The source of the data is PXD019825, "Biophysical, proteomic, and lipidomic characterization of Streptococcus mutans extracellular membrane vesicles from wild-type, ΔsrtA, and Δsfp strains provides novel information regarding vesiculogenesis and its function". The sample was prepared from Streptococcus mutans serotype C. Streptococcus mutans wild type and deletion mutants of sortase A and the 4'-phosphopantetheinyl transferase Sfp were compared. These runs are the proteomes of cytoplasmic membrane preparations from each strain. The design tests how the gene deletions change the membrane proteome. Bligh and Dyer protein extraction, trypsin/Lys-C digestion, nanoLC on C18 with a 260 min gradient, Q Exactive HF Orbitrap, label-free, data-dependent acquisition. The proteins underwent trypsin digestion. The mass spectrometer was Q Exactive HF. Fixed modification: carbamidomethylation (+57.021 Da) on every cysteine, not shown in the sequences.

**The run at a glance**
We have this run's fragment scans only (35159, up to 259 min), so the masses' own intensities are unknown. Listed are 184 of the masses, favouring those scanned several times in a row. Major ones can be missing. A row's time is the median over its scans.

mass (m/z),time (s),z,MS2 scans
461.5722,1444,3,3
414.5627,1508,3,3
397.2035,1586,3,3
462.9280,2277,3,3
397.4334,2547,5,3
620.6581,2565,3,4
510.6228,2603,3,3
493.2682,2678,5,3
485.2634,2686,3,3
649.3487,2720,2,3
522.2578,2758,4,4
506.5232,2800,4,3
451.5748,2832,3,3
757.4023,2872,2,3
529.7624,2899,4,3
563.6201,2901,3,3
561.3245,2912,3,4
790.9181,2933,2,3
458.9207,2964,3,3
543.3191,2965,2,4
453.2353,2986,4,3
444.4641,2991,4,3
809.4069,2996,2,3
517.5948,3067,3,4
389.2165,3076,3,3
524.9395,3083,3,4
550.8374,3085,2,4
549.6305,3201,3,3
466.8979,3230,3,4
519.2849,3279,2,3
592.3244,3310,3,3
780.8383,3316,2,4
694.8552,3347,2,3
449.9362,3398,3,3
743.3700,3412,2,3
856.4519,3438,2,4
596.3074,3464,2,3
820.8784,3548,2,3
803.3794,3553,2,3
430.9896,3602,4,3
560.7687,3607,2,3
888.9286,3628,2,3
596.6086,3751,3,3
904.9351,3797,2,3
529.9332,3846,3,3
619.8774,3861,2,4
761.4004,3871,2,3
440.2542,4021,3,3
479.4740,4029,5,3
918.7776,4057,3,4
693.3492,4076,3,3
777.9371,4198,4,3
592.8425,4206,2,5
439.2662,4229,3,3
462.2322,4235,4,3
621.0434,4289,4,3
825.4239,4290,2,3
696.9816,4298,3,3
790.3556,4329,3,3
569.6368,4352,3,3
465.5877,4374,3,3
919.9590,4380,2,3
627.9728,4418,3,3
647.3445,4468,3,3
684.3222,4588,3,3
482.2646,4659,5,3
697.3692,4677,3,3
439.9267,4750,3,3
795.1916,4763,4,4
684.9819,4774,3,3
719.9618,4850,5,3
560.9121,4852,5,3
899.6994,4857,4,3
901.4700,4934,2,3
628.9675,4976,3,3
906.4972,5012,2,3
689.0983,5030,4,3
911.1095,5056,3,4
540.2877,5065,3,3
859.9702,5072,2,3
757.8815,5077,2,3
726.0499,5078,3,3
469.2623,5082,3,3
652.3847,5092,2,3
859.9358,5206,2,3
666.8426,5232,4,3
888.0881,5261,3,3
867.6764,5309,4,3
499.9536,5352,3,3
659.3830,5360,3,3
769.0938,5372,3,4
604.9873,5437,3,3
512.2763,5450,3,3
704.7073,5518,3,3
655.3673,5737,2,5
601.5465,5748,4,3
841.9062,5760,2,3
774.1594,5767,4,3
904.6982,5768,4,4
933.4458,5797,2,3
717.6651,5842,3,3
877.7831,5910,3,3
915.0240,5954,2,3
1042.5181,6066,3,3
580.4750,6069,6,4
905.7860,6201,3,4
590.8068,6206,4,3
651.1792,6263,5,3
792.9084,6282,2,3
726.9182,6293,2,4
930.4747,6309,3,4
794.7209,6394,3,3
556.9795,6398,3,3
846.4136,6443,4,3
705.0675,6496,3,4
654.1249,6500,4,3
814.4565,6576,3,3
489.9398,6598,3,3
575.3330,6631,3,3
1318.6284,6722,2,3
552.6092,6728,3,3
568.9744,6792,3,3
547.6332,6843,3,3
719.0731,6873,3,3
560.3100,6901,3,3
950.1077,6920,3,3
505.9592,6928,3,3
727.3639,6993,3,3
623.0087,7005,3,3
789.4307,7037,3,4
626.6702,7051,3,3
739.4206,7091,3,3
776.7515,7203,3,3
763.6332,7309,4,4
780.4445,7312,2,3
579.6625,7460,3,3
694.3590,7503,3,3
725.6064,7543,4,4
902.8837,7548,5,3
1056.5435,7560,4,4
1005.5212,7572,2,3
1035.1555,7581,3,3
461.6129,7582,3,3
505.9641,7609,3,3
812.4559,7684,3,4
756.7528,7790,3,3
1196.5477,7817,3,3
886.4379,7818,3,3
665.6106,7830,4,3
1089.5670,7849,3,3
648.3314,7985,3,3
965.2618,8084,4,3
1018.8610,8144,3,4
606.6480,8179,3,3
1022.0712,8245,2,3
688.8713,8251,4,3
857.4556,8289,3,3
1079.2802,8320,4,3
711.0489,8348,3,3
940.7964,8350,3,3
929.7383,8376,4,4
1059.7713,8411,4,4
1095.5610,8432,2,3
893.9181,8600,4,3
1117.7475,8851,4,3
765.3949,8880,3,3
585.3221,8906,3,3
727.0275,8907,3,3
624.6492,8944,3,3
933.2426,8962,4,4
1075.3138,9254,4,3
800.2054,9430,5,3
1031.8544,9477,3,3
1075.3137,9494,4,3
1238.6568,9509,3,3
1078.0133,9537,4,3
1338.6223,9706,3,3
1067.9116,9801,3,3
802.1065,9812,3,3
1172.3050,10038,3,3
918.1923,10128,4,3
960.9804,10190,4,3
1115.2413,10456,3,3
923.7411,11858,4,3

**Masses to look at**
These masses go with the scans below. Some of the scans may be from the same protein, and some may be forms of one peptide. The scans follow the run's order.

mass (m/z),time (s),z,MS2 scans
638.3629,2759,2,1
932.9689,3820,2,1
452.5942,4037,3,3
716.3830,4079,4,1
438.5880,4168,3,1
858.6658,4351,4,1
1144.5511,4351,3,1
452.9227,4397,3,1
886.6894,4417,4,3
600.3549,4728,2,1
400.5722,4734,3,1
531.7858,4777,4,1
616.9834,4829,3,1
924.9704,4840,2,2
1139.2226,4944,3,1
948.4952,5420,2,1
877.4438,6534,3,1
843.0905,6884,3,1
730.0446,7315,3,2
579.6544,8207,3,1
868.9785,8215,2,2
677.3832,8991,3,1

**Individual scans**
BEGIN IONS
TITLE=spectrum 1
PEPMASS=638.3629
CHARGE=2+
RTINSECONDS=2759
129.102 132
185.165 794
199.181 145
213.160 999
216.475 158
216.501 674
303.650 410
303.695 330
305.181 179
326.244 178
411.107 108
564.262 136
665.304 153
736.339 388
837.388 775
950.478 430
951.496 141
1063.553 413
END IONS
Candidates:
#1 IVILTATSGDTGK, probability 99%
Protein: Threonine synthase (thrC, Q8DWH9)
Assigned peaks:
129.10: y(1)-H2O
185.17: a(2)
213.16: b(2)
305.18: y(3)
326.24: b(3)
564.26: y(6)
665.30: y(7)
736.34: y(8)
837.39: y(9)
950.48: y(10)
1063.55: y(11)

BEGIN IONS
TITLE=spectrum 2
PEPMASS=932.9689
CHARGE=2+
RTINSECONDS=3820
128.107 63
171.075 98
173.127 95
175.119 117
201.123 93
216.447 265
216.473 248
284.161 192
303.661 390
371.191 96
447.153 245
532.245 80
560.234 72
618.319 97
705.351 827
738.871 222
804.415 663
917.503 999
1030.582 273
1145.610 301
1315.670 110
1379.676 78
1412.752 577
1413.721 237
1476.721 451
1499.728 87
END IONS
Candidates:
#1 VTTSPSM(ox)DILVSSNLER, probability 99%
Protein: Threonine synthase (thrC, Q8DWH9)
Assigned peaks:
173.13: a(2)
175.12: y(1)
201.12: b(2)
284.16: b(3)-H2O
371.19: b(4)-H2O
447.15: int. PSM(ox)D
560.23: int. PSM(ox)DI
618.32: y(5)
705.35: y(6)
738.87: y(13)^2+
804.42: y(7)
917.50: y(8)
1030.58: y(9)
1145.61: y(10)
1379.68: y(12)
1476.72: y(13)

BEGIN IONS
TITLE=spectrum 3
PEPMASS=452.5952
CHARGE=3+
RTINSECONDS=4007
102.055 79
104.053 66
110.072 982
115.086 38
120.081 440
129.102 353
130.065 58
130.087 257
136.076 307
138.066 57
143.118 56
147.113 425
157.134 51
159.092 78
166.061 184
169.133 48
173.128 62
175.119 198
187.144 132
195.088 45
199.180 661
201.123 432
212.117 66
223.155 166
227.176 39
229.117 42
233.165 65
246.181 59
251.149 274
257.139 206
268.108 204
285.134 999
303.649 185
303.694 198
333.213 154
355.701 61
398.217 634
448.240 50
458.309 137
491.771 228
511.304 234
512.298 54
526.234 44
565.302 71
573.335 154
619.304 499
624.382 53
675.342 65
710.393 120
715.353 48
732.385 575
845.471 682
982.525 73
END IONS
Candidates:
#1 LIFHLLGNDSVK, probability 99%
Protein: Threonine synthase (thrC, Q8DWH9)
Assigned peaks:
110.07: immonium H
120.08: immonium F
129.10: y(1)-H2O
130.09: y(1)-NH3
147.11: y(1)
199.18: a(2)
223.16: int. HL-CO
227.18: b(2)
246.18: y(2)
251.15: int. HL
257.14: int. FH-CO
285.13: int. FH
303.69: b(5)-H2O^2+
333.21: y(3)
398.22: int. IFH
448.24: y(4)
491.77: y(9)^2+
511.30: b(4)
565.30: y(10)^2+
619.30: y(6)
624.38: b(5)
715.35: y(7)-NH3
732.39: y(7)
845.47: y(8)
982.53: y(9)

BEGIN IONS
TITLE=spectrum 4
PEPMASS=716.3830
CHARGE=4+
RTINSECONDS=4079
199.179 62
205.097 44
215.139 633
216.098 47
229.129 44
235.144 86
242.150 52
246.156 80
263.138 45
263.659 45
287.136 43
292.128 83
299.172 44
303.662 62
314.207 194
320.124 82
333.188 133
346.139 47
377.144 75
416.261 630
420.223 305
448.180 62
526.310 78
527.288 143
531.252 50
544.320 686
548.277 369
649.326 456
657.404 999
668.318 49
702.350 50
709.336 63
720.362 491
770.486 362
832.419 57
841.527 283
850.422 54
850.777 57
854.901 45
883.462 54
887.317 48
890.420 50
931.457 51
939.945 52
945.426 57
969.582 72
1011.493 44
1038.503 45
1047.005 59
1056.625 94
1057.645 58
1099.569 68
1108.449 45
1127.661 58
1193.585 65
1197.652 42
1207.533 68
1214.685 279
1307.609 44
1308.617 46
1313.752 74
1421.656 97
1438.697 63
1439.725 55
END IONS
Candidates:
#1 TLVYQSTRDENNKVSASQAILQGLAR, probability 99%
Protein: a variant or close relative of Threonine synthase (thrC, Q8DWH9)
Assigned peaks:
215.14: b(2)
216.10: int. QS
229.13: y(2)-NH3
235.14: int. VY-CO
242.15: int. LQ
246.16: y(2)
263.14: int. VY
287.14: int. ASQ
292.13: int. YQ
299.17: int. LQG
314.21: b(3)
416.26: y(4)
527.29: y(5)-NH3
544.32: y(5)
657.40: y(6)
770.49: y(7)
841.53: y(8)
883.46: y(24)^3+
969.58: y(9)
1011.49: b(18)^2+
1038.50: b(19)-NH3^2+
1056.63: y(10)
1127.66: y(11)
1193.59: b(10)
1197.65: y(12)-NH3
1214.69: y(12)
1313.75: y(13)
1421.66: b(12)

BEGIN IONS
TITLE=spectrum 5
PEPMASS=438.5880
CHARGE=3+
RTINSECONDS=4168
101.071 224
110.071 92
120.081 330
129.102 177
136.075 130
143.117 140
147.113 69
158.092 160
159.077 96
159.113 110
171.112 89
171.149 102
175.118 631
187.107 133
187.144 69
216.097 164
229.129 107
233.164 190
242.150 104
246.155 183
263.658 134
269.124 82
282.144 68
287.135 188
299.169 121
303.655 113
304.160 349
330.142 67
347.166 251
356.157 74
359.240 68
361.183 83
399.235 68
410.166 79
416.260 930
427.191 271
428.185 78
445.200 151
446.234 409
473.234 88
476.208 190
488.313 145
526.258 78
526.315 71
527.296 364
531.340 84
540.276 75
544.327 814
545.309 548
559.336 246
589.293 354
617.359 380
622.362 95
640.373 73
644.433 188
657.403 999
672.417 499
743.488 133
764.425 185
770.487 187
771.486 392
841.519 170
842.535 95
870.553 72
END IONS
Relative to scan 4, this peptide measures about 1548.76 Da lighter. Recurring here: scan 4's y(2), y(4), y(6), y(7) and y(8).
Candidates:
#1 VSASQAILQGLAR, probability 99%
Protein: a variant or close relative of Threonine synthase (thrC, Q8DWH9)
Assigned peaks:
101.07: immonium Q
158.09: y(1)-NH3
159.11: a(2)
175.12: y(1)
187.11: b(2)
229.13: y(2)-NH3
242.15: int. GLA
246.16: y(2)
269.12: int. ASQ-H2O
287.14: int. ASQ
299.17: int. LQG
359.24: y(3)
399.24: y(4)-NH3
416.26: y(4)
473.23: b(5)
526.26: b(6)-H2O
527.30: y(5)-NH3
640.37: y(6)-NH3
657.40: y(6)
770.49: y(7)
841.52: y(8)
Probably co-isolated: LRFAALVVVGDR, 3+, precursor 439.27. Ions: y(3) 347.17, y(4) 446.23, b(5) 559.34, b(6) 672.42, b(7) 771.49, b(8) 870.55

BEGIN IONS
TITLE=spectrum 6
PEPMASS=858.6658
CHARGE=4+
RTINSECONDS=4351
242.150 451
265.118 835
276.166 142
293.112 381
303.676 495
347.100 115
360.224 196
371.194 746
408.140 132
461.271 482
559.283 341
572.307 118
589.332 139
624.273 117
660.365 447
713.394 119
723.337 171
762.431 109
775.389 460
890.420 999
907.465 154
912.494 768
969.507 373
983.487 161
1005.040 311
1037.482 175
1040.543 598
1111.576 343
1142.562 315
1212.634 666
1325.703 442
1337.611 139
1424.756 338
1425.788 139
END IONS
Candidates:
#1 IQELQM(ox)TTQVGDNTHVVAIEGNFDDAQTNVK, probability 90%
Protein: Threonine synthase (thrC, Q8DWH9)
Assigned peaks:
242.15: b(2)
360.22: y(3)
371.19: b(3)
461.27: y(4)
572.31: y(5)-NH3
589.33: y(5)
660.37: y(6)
775.39: y(7)
890.42: y(8)
1037.48: y(9)
1337.61: y(12)
Probably co-isolated: YEDCADADLVVITAGAPQKPGETR, 3+, precursor 859.41. Ions: y(2) 276.17, b(2) 293.11, b(3) 408.14, y(5) 559.28, y(8) 912.49, y(10) 1040.54, y(12) 1212.63

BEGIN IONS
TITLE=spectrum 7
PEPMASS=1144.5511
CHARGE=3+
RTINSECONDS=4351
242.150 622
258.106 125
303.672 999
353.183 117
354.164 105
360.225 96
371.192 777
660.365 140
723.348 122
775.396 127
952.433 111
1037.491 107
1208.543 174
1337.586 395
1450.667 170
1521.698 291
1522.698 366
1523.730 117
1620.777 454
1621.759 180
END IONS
Same neutral mass as scan 6, at another charge and at about the same time. Shared peaks include scan 6's b(2), b(3), y(3), y(6), y(7), y(9) and y(12).
Candidates:
#1 IQELQM(ox)TTQVGDNTHVVAIEGNFDDAQTNVK, probability 90%
Protein: Threonine synthase (thrC, Q8DWH9)
Assigned peaks:
242.15: b(2)
258.11: int. QE
353.18: b(3)-H2O
354.16: b(3)-NH3
360.23: y(3)
371.19: b(3)
660.37: y(6)
775.40: y(7)
1037.49: y(9)
1208.54: y(11)
1337.59: y(12)
1450.67: y(13)
1521.70: y(14)
1522.70: y(28)-NH3^2+
1620.78: y(15)

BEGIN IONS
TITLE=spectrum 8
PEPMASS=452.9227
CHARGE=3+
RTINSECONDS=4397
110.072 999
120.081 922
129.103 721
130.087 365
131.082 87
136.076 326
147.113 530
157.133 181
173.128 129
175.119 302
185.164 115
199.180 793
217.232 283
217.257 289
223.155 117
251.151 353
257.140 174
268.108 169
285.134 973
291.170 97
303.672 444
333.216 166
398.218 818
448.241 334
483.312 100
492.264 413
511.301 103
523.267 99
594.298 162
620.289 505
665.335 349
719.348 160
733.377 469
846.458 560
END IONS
Against scan 3, this peptide measures about 0.98 Da heavier. Recurring here: scan 3's b(4), y(1), y(3) and y(4). Moved by the same mass, divided by the ion's charge: that scan's y(6) to 620.29, y(7) to 733.38, y(8) to 846.46, y(9)^2+ to 492.26.
Candidates:
#1 LIFHLLGN(deam)DSVK, probability 98%
Protein: Threonine synthase (thrC, Q8DWH9)
Assigned peaks:
110.07: immonium H
120.08: immonium F
129.10: y(1)-H2O
130.09: y(1)-NH3
147.11: y(1)
199.18: a(2)
223.16: int. HL-CO
251.15: int. HL
257.14: int. FH-CO
285.13: int. FH
333.22: y(3)
398.22: int. IFH
448.24: y(4)
483.31: a(4)
492.26: y(9)^2+
511.30: b(4)
620.29: y(6)
733.38: y(7)
846.46: y(8)

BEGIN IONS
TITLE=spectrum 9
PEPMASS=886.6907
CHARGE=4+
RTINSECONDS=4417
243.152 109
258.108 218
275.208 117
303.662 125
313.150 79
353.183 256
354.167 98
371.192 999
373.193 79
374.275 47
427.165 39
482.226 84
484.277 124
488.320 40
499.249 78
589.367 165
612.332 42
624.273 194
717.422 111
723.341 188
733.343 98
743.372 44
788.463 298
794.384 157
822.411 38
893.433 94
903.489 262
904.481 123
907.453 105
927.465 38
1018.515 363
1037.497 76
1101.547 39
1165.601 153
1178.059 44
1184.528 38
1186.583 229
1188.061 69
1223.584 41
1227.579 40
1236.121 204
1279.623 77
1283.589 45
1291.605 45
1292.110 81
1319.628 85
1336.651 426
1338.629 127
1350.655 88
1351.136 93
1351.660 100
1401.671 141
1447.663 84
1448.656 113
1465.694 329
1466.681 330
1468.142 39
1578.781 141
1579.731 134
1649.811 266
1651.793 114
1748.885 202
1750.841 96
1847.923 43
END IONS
Candidates:
#1 IQELQMTTQVGDNTHVVAIEGNFDDAQTNVKK, probability 99%
Protein: Threonine synthase (thrC, Q8DWH9)
Assigned peaks:
258.11: int. QE
275.21: y(2)
353.18: b(3)-H2O
354.17: b(3)-NH3
371.19: b(3)
373.19: int. LQM
374.28: y(3)
484.28: b(4)
488.32: y(4)
499.25: int. QELQ
589.37: y(5)
612.33: b(5)
717.42: y(6)
733.34: y(13)^2+
743.37: b(6)
788.46: y(7)
903.49: y(8)
927.47: b(8)-H2O
1018.52: y(9)
1101.55: y(30)^3+
1165.60: y(10)
1178.06: y(22)-NH3^2+
1186.58: y(22)^2+
1227.58: y(23)-NH3^2+
1236.12: y(23)^2+
1279.62: y(11)
1291.61: y(24)-NH3^2+
1292.11: y(24)-NH3^2+ M+1
1319.63: y(12)-NH3
1336.65: y(12)
1350.66: y(25)^2+
1447.66: y(13)-H2O
1448.66: y(13)-NH3
1465.69: y(13)
1466.68: y(27)^2+
1578.78: y(14)
1649.81: y(15)
1651.79: y(30)^2+
1748.89: y(16)
1847.92: y(17)

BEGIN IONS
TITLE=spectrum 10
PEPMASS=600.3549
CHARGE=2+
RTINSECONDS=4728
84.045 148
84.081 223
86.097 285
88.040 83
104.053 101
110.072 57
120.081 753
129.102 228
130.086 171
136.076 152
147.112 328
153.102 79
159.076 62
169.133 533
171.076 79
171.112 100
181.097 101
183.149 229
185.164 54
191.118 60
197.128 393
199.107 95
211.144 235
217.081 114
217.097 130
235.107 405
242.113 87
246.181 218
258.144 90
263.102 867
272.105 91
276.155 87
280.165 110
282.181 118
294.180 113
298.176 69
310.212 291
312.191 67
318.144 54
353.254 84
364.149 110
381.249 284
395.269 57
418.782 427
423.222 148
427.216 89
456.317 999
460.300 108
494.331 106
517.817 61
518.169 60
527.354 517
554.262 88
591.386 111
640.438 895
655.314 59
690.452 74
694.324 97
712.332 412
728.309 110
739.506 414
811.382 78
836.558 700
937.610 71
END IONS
Candidates:
#1 FDTPVIAPLVK, probability 99%
Protein: Threonine synthase (thrC, Q8DWH9)
Assigned peaks:
84.08: immonium K-NH3
86.10: immonium L/I
88.04: immonium D
120.08: immonium F
129.10: y(1)-H2O
130.09: y(1)-NH3
147.11: y(1)
169.13: int. PV-CO
171.11: int. TP-CO
181.10: int. TP-H2O
183.15: int. PL-CO
197.13: int. PV
199.11: int. TP
211.14: int. PL
217.08: int. DT
235.11: a(2)
246.18: y(2)
263.10: b(2)
280.17: int. TPV-H2O
282.18: int. IAP
298.18: int. TPV
310.21: int. PVI
364.15: b(3)
381.25: int. PVIA
418.78: y(8)^2+
456.32: y(4)
460.30: y(9)-H2O^2+
517.82: y(10)-H2O^2+
527.35: y(5)
591.39: int. PVIAPL
640.44: y(6)
739.51: y(7)
836.56: y(8)
937.61: y(9)

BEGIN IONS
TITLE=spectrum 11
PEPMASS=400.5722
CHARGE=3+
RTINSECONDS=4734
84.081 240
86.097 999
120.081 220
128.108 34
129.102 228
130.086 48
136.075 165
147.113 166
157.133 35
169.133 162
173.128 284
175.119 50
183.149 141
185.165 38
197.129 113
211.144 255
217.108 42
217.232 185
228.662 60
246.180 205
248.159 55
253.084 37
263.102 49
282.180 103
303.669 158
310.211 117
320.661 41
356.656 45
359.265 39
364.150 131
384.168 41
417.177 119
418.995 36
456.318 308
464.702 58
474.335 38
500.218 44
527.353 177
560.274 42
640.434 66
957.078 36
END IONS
Same neutral mass as scan 10, at another charge and at about the same time. The peaks in common include scan 10's b(2), b(3), y(1), y(2), y(4), y(5) and y(6).
Candidates:
#1 FDTPVIAPLVK, probability 99%
Protein: Threonine synthase (thrC, Q8DWH9)
Assigned peaks:
84.08: immonium K-NH3
86.10: immonium L/I
120.08: immonium F
129.10: y(1)-H2O
130.09: y(1)-NH3
147.11: y(1)
169.13: int. PV-CO
183.15: int. PL-CO
197.13: int. PV
211.14: int. PL
228.66: y(4)^2+
246.18: y(2)
263.10: b(2)
282.18: int. IAP
310.21: int. PVI
359.27: y(3)
364.15: b(3)
456.32: y(4)
527.35: y(5)
560.27: b(5)
640.43: y(6)

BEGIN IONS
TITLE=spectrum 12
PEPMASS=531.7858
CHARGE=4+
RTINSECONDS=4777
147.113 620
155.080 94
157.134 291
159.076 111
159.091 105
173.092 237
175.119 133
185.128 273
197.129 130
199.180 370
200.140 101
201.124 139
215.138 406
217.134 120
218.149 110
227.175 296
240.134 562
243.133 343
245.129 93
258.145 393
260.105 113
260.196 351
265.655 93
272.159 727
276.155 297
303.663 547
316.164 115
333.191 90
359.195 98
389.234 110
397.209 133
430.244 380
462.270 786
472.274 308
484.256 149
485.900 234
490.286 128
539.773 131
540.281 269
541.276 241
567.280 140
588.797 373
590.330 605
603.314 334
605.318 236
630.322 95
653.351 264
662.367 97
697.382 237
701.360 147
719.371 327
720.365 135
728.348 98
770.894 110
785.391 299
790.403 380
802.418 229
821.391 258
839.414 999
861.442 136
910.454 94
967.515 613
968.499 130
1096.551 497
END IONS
Candidates:
#1 TKELMQALIEKGEYTLEK, probability 99%
Protein: Threonine synthase (thrC, Q8DWH9)
Assigned peaks:
147.11: y(1)
258.15: y(2)-H2O
276.16: y(2)
359.20: b(3)
389.23: y(3)
472.27: b(4)
484.26: y(8)^2+
490.29: y(4)
539.77: y(9)-H2O^2+
603.31: b(5)
605.32: y(10)^2+
653.35: y(5)
697.38: y(12)^2+
785.39: b(7)-NH3
802.42: b(7)
821.39: y(7)-H2O
839.41: y(7)
967.52: y(8)
1096.55: y(9)

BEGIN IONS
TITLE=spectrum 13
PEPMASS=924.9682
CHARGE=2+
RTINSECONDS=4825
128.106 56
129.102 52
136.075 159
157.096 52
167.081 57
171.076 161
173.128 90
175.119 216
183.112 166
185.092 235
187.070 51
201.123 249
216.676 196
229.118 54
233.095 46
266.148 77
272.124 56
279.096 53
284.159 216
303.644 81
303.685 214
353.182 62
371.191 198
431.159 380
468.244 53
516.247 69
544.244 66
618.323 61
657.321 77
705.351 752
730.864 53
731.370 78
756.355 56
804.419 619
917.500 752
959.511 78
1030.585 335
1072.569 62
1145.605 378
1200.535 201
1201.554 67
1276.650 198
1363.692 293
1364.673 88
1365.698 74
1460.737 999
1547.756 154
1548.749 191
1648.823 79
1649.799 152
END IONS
Compared with scan 2, this peptide measures about 16.00 Da lighter. The peaks in common include scan 2's b(2), y(1), y(5), y(6), y(7), y(8), y(9) and y(10). Moved by the same mass, divided by the ion's charge: scan 2's y(12) to 1363.69, y(13) to 1460.74, y(13)^2+ to 730.86.
Candidates:
#1 VTTSPSMDILVSSNLER, probability 99%
Protein: Threonine synthase (thrC, Q8DWH9)
Assigned peaks:
157.10: int. SP-CO
167.08: int. SP-H2O
173.13: a(2)
175.12: y(1)
183.11: b(2)-H2O
185.09: int. SP
201.12: b(2)
229.12: int. DI
272.12: int. SPS
284.16: b(3)-H2O
371.19: b(4)-H2O
431.16: int. PSMD
468.24: b(5)-H2O
544.24: int. PSMDI
618.32: y(5)
657.32: int. PSMDIL
705.35: y(6)
730.86: y(13)^2+
731.37: y(13)^2+ M+1
804.42: y(7)
917.50: y(8)
1030.59: y(9)
1145.61: y(10)
1276.65: y(11)
1363.69: y(12)
1460.74: y(13)
1547.76: y(14)
1548.75: y(14) M+1
1648.82: y(15)

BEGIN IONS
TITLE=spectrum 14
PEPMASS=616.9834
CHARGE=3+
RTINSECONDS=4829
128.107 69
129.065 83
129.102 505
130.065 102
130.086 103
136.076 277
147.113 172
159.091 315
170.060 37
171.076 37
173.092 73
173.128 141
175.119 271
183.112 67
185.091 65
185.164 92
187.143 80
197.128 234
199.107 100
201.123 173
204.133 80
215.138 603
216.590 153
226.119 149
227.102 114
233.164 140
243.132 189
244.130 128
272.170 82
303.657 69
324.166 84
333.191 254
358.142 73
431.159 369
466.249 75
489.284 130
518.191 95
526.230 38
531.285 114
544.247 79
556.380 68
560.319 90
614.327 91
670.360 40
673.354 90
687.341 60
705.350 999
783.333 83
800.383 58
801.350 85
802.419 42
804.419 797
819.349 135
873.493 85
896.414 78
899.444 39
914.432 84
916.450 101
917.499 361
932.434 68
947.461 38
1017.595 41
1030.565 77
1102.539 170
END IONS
The same neutral mass as scan 13, in a different charge state and at about the same time. The peaks in common include that scan's b(2), y(1), y(6), y(7) and y(8).
Candidates:
#1 VTTSPSMDILVSSNLER, probability 90%
Protein: Threonine synthase (thrC, Q8DWH9)
Assigned peaks:
173.13: a(2)
175.12: y(1)
183.11: b(2)-H2O
201.12: b(2)
431.16: int. PSMD
531.29: y(4)
687.34: y(6)-H2O
705.35: y(6)
801.35: b(8)-H2O
804.42: y(7)
819.35: b(8)
914.43: b(9)-H2O
917.50: y(8)
932.43: b(9)

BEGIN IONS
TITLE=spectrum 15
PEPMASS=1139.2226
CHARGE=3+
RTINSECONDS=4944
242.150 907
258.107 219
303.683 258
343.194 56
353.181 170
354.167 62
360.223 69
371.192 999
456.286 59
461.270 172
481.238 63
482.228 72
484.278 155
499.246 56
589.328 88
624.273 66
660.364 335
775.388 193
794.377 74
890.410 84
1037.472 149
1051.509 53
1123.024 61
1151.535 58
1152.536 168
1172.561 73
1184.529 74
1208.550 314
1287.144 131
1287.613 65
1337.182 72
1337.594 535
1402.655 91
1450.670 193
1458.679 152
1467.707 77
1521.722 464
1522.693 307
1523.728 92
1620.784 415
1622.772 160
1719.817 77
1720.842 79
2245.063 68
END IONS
Compared with scan 7, the neutral mass is about 15.99 Da lighter. The peaks in common include scan 7's y(6), y(7), y(9), y(11), y(12), y(13), y(14) and y(15).
Candidates:
#1 IQELQMTTQVGDNTHVVAIEGNFDDAQTNVK, probability 99%
Protein: Threonine synthase (thrC, Q8DWH9)
Assigned peaks:
242.15: b(2)
258.11: int. QE
343.19: a(3)
353.18: b(3)-H2O
354.17: b(3)-NH3
360.22: y(3)
371.19: b(3)
461.27: y(4)
484.28: b(4)
499.25: int. QELQ
589.33: y(5)
660.36: y(6)
775.39: y(7)
890.41: y(8)
1037.47: y(9)
1151.54: y(10)
1208.55: y(11)
1337.59: y(12)
1402.66: y(26)^2+
1450.67: y(13)
1458.68: b(13)
1521.72: y(14)
1620.78: y(15)

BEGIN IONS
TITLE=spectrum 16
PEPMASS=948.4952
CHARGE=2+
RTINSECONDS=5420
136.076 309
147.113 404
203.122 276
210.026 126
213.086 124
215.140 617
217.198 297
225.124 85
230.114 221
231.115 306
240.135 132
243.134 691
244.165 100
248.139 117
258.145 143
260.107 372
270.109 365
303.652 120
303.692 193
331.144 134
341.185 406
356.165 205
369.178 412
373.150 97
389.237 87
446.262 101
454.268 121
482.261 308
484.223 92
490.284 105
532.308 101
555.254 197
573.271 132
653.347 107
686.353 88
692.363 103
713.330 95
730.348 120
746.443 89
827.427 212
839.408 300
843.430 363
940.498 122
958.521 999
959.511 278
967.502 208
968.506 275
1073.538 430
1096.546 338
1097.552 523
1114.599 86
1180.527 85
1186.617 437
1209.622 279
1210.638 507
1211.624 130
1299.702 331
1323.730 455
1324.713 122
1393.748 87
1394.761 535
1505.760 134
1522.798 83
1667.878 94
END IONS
Candidates:
#1 ELMQALIEKGEYTLEK via the M+1 peak, probability 99%
Protein: Threonine synthase (thrC, Q8DWH9)
Assigned peaks:
136.08: immonium Y
147.11: y(1)
215.14: a(2)
225.12: b(2)-H2O
243.13: b(2)
258.15: y(2)-H2O
331.14: int. MQA
356.17: b(3)-H2O
389.24: y(3)
484.22: b(4)-H2O
490.28: y(4)
555.25: b(5)-H2O
573.27: b(5)
653.35: y(5)
686.35: b(6)
839.41: y(7)
967.50: y(8)
968.51: y(8) M+1
1096.55: y(9)
1097.55: y(9) M+1
1209.62: y(10)
1393.75: y(12)
1394.76: y(12) M+1

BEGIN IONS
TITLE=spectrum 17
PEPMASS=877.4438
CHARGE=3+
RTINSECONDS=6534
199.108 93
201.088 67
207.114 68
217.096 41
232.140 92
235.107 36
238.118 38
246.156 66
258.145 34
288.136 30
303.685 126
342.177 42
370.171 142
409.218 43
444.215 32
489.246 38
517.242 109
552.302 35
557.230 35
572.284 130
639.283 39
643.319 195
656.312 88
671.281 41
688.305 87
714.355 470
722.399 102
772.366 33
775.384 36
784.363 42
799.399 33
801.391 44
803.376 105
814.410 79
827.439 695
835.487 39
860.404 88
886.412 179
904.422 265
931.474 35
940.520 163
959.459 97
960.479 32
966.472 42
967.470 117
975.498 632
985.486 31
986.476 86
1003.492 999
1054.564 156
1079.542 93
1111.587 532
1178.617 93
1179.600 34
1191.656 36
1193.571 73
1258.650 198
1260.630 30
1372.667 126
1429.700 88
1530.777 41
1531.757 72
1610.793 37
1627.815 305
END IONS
Candidates:
#1 NGDRVNFTVPTGNFGNILAAYYAR, probability 99%
Protein: Threonine synthase (thrC, Q8DWH9)
Assigned peaks:
199.11: int. PT
207.11: int. AY-CO
235.11: int. AY
246.16: y(2)
370.17: int. PTGN
409.22: y(3)
517.24: int. PTGNF
572.28: y(4)
639.28: b(6)-NH3
643.32: y(5)
656.31: b(6)
714.36: y(6)
775.38: a(7)
803.38: b(7)
814.41: y(15)^2+
827.44: y(7)
886.41: b(8)-H2O
904.42: b(8)
940.52: y(8)
975.50: a(9)
985.49: b(9)-H2O
986.48: b(9)-NH3
1003.49: b(9)
1054.56: y(9)
1111.59: y(10)
1258.65: y(11)
1372.67: b(13)
1429.70: y(13)
1530.78: y(14)
1610.79: y(15)-NH3
1627.82: y(15)

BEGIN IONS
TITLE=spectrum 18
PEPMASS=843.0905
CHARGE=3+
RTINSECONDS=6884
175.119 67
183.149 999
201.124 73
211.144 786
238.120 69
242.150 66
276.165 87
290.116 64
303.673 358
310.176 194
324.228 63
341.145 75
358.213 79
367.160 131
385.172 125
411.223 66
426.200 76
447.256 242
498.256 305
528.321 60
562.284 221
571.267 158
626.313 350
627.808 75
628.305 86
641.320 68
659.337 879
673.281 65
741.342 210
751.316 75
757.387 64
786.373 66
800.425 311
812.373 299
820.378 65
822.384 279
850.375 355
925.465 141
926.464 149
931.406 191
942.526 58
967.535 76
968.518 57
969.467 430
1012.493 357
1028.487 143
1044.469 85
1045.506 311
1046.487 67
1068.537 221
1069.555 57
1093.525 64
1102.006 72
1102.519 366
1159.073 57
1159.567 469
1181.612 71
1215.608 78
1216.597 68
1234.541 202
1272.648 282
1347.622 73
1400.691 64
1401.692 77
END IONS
Candidates:
#1 AAM(ox)AGFADVPGTEIIVFYPNGGVSK, probability 90%
Protein: Threonine synthase (thrC, Q8DWH9)
Assigned peaks:
290.12: b(3)
447.26: y(5)
641.32: y(7)-NH3
786.37: b(9)-CH4SO
822.38: a(9)
850.38: b(9)
1234.54: b(13)
1347.62: b(14)

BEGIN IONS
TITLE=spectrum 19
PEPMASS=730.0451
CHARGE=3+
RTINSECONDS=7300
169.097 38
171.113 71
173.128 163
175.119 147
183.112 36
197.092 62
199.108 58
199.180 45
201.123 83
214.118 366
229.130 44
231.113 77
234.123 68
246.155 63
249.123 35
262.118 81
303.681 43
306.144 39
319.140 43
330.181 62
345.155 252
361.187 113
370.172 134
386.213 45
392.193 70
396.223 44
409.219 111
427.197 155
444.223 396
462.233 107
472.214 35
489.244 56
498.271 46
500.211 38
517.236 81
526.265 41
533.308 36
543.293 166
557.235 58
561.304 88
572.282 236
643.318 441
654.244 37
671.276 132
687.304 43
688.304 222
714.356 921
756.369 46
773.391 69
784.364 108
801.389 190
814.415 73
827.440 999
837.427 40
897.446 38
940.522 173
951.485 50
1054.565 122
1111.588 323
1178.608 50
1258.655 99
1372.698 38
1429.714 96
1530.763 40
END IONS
Against scan 17, the neutral mass is about 442.20 Da lighter. Shared peaks include that scan's y(7), y(8), y(9), y(10), y(11), y(13), y(14) and y(15)^2+. Shifted by that mass: that scan's b(6) to 214.12 (b(2) here), b(7) to 361.19 (b(3) here), b(8) to 462.23 (b(4) here), b(9) to 561.30 (b(5) here).
Candidates:
#1 VNFTVPTGNFGNILAAYYAR, probability 99%
Protein: Threonine synthase (thrC, Q8DWH9)
Assigned peaks:
171.11: int. PT-CO
173.13: int. TV-CO
175.12: y(1)
183.11: int. TV-H2O
197.09: b(2)-NH3
199.11: int. PT
201.12: int. TV
214.12: b(2)
229.13: y(2)-NH3
231.11: int. FT-H2O
234.12: int. NF-CO
246.16: y(2)
249.12: int. FT
262.12: int. NF
306.14: int. AAY
319.14: int. GNF
361.19: b(3)
370.17: int. PTGN
392.19: y(3)-NH3
409.22: y(3)
444.22: b(4)-H2O
462.23: b(4)
517.24: int. PTGNF
533.31: a(5)
543.29: b(5)-H2O
561.30: b(5)
572.28: y(4)
643.32: y(5)
714.36: y(6)
814.42: y(15)^2+
827.44: y(7)
940.52: y(8)
1054.57: y(9)
1111.59: y(10)
1258.66: y(11)
1372.70: y(12)
1429.71: y(13)
1530.76: y(14)

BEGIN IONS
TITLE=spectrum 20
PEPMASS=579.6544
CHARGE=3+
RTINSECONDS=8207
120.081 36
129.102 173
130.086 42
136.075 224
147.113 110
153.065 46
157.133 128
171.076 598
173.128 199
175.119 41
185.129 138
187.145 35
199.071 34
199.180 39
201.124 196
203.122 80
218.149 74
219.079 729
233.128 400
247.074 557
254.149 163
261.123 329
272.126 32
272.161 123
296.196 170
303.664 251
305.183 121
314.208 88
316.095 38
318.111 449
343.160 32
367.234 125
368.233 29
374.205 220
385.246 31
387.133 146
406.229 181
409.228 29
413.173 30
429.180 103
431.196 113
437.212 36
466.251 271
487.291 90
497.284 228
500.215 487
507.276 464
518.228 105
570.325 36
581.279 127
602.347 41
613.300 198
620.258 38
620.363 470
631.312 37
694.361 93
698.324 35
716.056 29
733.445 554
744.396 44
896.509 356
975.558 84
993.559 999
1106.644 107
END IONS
Candidates:
#1 DMALSILPYLLTTSAK, probability 99%
Protein: Threonine synthase (thrC, Q8DWH9)
Assigned peaks:
129.10: y(1)-H2O
130.09: y(1)-NH3
136.08: immonium Y
147.11: y(1)
201.12: y(2)-NH3
218.15: y(2)
219.08: a(2)
233.13: int. PY-CO
247.07: b(2)
254.15: int. ALS-H2O
261.12: int. PY
272.16: int. ALS
296.20: int. LSI-H2O
305.18: y(3)
314.21: int. LSI
318.11: b(3)
374.21: int. LPY
385.25: int. ALSI
406.23: y(4)
431.20: b(4)
487.29: int. ILPY
497.28: y(9)^2+
500.22: b(5)-H2O
507.28: y(5)
518.23: b(5)
602.35: y(6)-H2O
613.30: b(6)-H2O
620.36: y(6)
631.31: b(6)
733.45: y(7)
744.40: b(7)
896.51: y(8)
975.56: y(9)-H2O
993.56: y(9)
1106.64: y(10)
Probably co-isolated: ALHDNFSIKEGLMTTIHAYTGDQMVLDGPHR, 6+, precursor 578.79. Ions: y(1) 175.12, b(2) 185.13, y(3) 409.23, b(4) 437.21, y(4) 466.25, y(5) 581.28, y(6) 694.36, b(6) 698.32

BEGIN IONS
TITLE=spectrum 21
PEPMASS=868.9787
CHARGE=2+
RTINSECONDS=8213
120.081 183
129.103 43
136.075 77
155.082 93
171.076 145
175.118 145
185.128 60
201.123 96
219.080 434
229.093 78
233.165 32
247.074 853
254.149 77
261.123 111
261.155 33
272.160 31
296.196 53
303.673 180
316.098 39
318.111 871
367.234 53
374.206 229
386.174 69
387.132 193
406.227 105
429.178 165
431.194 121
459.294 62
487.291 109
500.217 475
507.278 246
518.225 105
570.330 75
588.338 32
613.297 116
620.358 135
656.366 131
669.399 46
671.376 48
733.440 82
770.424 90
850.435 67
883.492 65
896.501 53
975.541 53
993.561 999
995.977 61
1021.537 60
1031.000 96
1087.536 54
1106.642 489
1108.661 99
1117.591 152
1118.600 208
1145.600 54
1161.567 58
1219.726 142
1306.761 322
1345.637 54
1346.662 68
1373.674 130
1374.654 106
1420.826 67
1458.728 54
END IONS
Same neutral mass as scan 20, in a different charge state and at about the same time. Recurring here: scan 20's b(5), y(4), y(5), y(6), y(7), y(8), y(9) and y(10).
Candidates:
#1 DMALSILPYLLTTSAK, probability 99%
Protein: Threonine synthase (thrC, Q8DWH9)
Assigned peaks:
129.10: y(1)-H2O
136.08: immonium Y
185.13: int. AL
201.12: y(2)-NH3
219.08: a(2)
247.07: b(2)
254.15: int. ALS-H2O
261.12: int. PY
272.16: int. ALS
318.11: b(3)
374.21: int. LPY
406.23: y(4)
431.19: b(4)
487.29: int. ILPY
500.22: b(5)-H2O
507.28: y(5)
518.23: b(5)
588.34: int. PYLLT
613.30: b(6)-H2O
620.36: y(6)
733.44: y(7)
896.50: y(8)
975.54: y(9)-H2O
993.56: y(9)
1106.64: y(10)
1117.59: b(10)
1118.60: b(10) M+1
1219.73: y(11)
1306.76: y(12)

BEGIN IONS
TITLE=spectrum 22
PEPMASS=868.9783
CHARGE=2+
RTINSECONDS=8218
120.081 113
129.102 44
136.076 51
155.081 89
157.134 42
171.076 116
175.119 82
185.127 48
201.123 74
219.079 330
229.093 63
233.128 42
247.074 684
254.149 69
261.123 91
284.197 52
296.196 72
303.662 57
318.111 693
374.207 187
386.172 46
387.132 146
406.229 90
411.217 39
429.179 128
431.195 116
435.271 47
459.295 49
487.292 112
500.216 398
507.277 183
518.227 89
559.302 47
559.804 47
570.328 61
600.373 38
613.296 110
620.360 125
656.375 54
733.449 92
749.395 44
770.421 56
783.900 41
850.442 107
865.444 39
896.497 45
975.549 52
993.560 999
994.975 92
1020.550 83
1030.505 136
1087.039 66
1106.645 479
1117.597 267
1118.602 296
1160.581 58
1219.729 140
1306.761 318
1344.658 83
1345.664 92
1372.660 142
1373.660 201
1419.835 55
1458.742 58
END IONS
The same neutral mass as scan 20, in a different charge state and at about the same time. The peaks in common include scan 20's b(4), b(5), y(4), y(5), y(6), y(7), y(9) and y(10).
Candidates:
#1 DMALSILPYLLTTSAK, probability 99%
Protein: Threonine synthase (thrC, Q8DWH9)
Assigned peaks:
129.10: y(1)-H2O
136.08: immonium Y
157.13: int. AL-CO
185.13: int. AL
201.12: y(2)-NH3
219.08: a(2)
233.13: int. PY-CO
247.07: b(2)
261.12: int. PY
318.11: b(3)
374.21: int. LPY
406.23: y(4)
431.20: b(4)
487.29: int. ILPY
500.22: b(5)-H2O
507.28: y(5)
518.23: b(5)
613.30: b(6)-H2O
620.36: y(6)
733.45: y(7)
975.55: y(9)-H2O
993.56: y(9)
1106.65: y(10)
1117.60: b(10)
1118.60: b(10) M+1
1219.73: y(11)
1306.76: y(12)
1419.84: y(13)

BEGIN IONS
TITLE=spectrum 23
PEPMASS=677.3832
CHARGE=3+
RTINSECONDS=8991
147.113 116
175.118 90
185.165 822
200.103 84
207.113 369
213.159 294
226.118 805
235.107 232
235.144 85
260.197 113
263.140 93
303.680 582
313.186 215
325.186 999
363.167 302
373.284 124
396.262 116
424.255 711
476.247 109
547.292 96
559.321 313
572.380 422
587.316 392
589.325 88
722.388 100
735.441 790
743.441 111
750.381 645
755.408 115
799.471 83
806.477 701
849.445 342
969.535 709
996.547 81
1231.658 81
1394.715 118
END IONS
Candidates:
#1 LVPQVVYYVYAYAQLLK, probability 99%
Protein: Threonine synthase (thrC, Q8DWH9)
Assigned peaks:
147.11: y(1)
185.17: a(2)
213.16: b(2)
260.20: y(2)
313.19: int. AQL
325.19: int. VPQ
363.17: int. YAQ
373.28: y(3)
424.26: int. VPQV
476.25: int. YAQL
572.38: y(5)
587.32: int. PQVVY
735.44: y(6)
750.38: int. PQVVYY
799.47: b(7)
806.48: y(7)
969.54: y(8)
1231.66: y(10)
1394.72: y(11)

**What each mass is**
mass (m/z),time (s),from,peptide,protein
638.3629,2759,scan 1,IVILTATSGDTGK,thrC
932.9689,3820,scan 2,VTTSPSM(ox)DILVSSNLER,thrC
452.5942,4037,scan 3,LIFHLLGNDSVK,thrC
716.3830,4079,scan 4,TLVYQSTRDENNKVSASQAILQGLAR,a variant or close relative of thrC
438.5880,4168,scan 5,VSASQAILQGLAR,a variant or close relative of thrC
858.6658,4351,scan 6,IQELQM(ox)TTQVGDNTHVVAIEGNFDDAQTNVK,thrC
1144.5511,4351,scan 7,IQELQM(ox)TTQVGDNTHVVAIEGNFDDAQTNVK,thrC
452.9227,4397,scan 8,LIFHLLGN(deam)DSVK,thrC
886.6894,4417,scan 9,IQELQMTTQVGDNTHVVAIEGNFDDAQTNVKK,thrC
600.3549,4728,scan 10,FDTPVIAPLVK,thrC
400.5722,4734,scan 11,FDTPVIAPLVK,thrC
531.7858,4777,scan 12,TKELMQALIEKGEYTLEK,thrC
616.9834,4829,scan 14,VTTSPSMDILVSSNLER,thrC
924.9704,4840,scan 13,VTTSPSMDILVSSNLER,thrC
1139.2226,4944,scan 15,IQELQMTTQVGDNTHVVAIEGNFDDAQTNVK,thrC
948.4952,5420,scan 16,ELMQALIEKGEYTLEK via the M+1 peak,thrC
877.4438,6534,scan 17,NGDRVNFTVPTGNFGNILAAYYAR,thrC
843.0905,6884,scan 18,AAM(ox)AGFADVPGTEIIVFYPNGGVSK,thrC
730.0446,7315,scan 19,VNFTVPTGNFGNILAAYYAR,thrC
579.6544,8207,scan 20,DMALSILPYLLTTSAK,thrC
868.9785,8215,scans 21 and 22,DMALSILPYLLTTSAK,thrC
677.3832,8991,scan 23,LVPQVVYYVYAYAQLLK,thrC

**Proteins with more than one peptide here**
- Scans 1, 2, 3, 4, 5, 6, 7, 8, 9, 10, 11, 12, 13, 14, 15, 16, 17, 18, 19, 20, 21, 22 and 23: 15 peptides of Threonine synthase (thrC, Q8DWH9) or of its close relatives.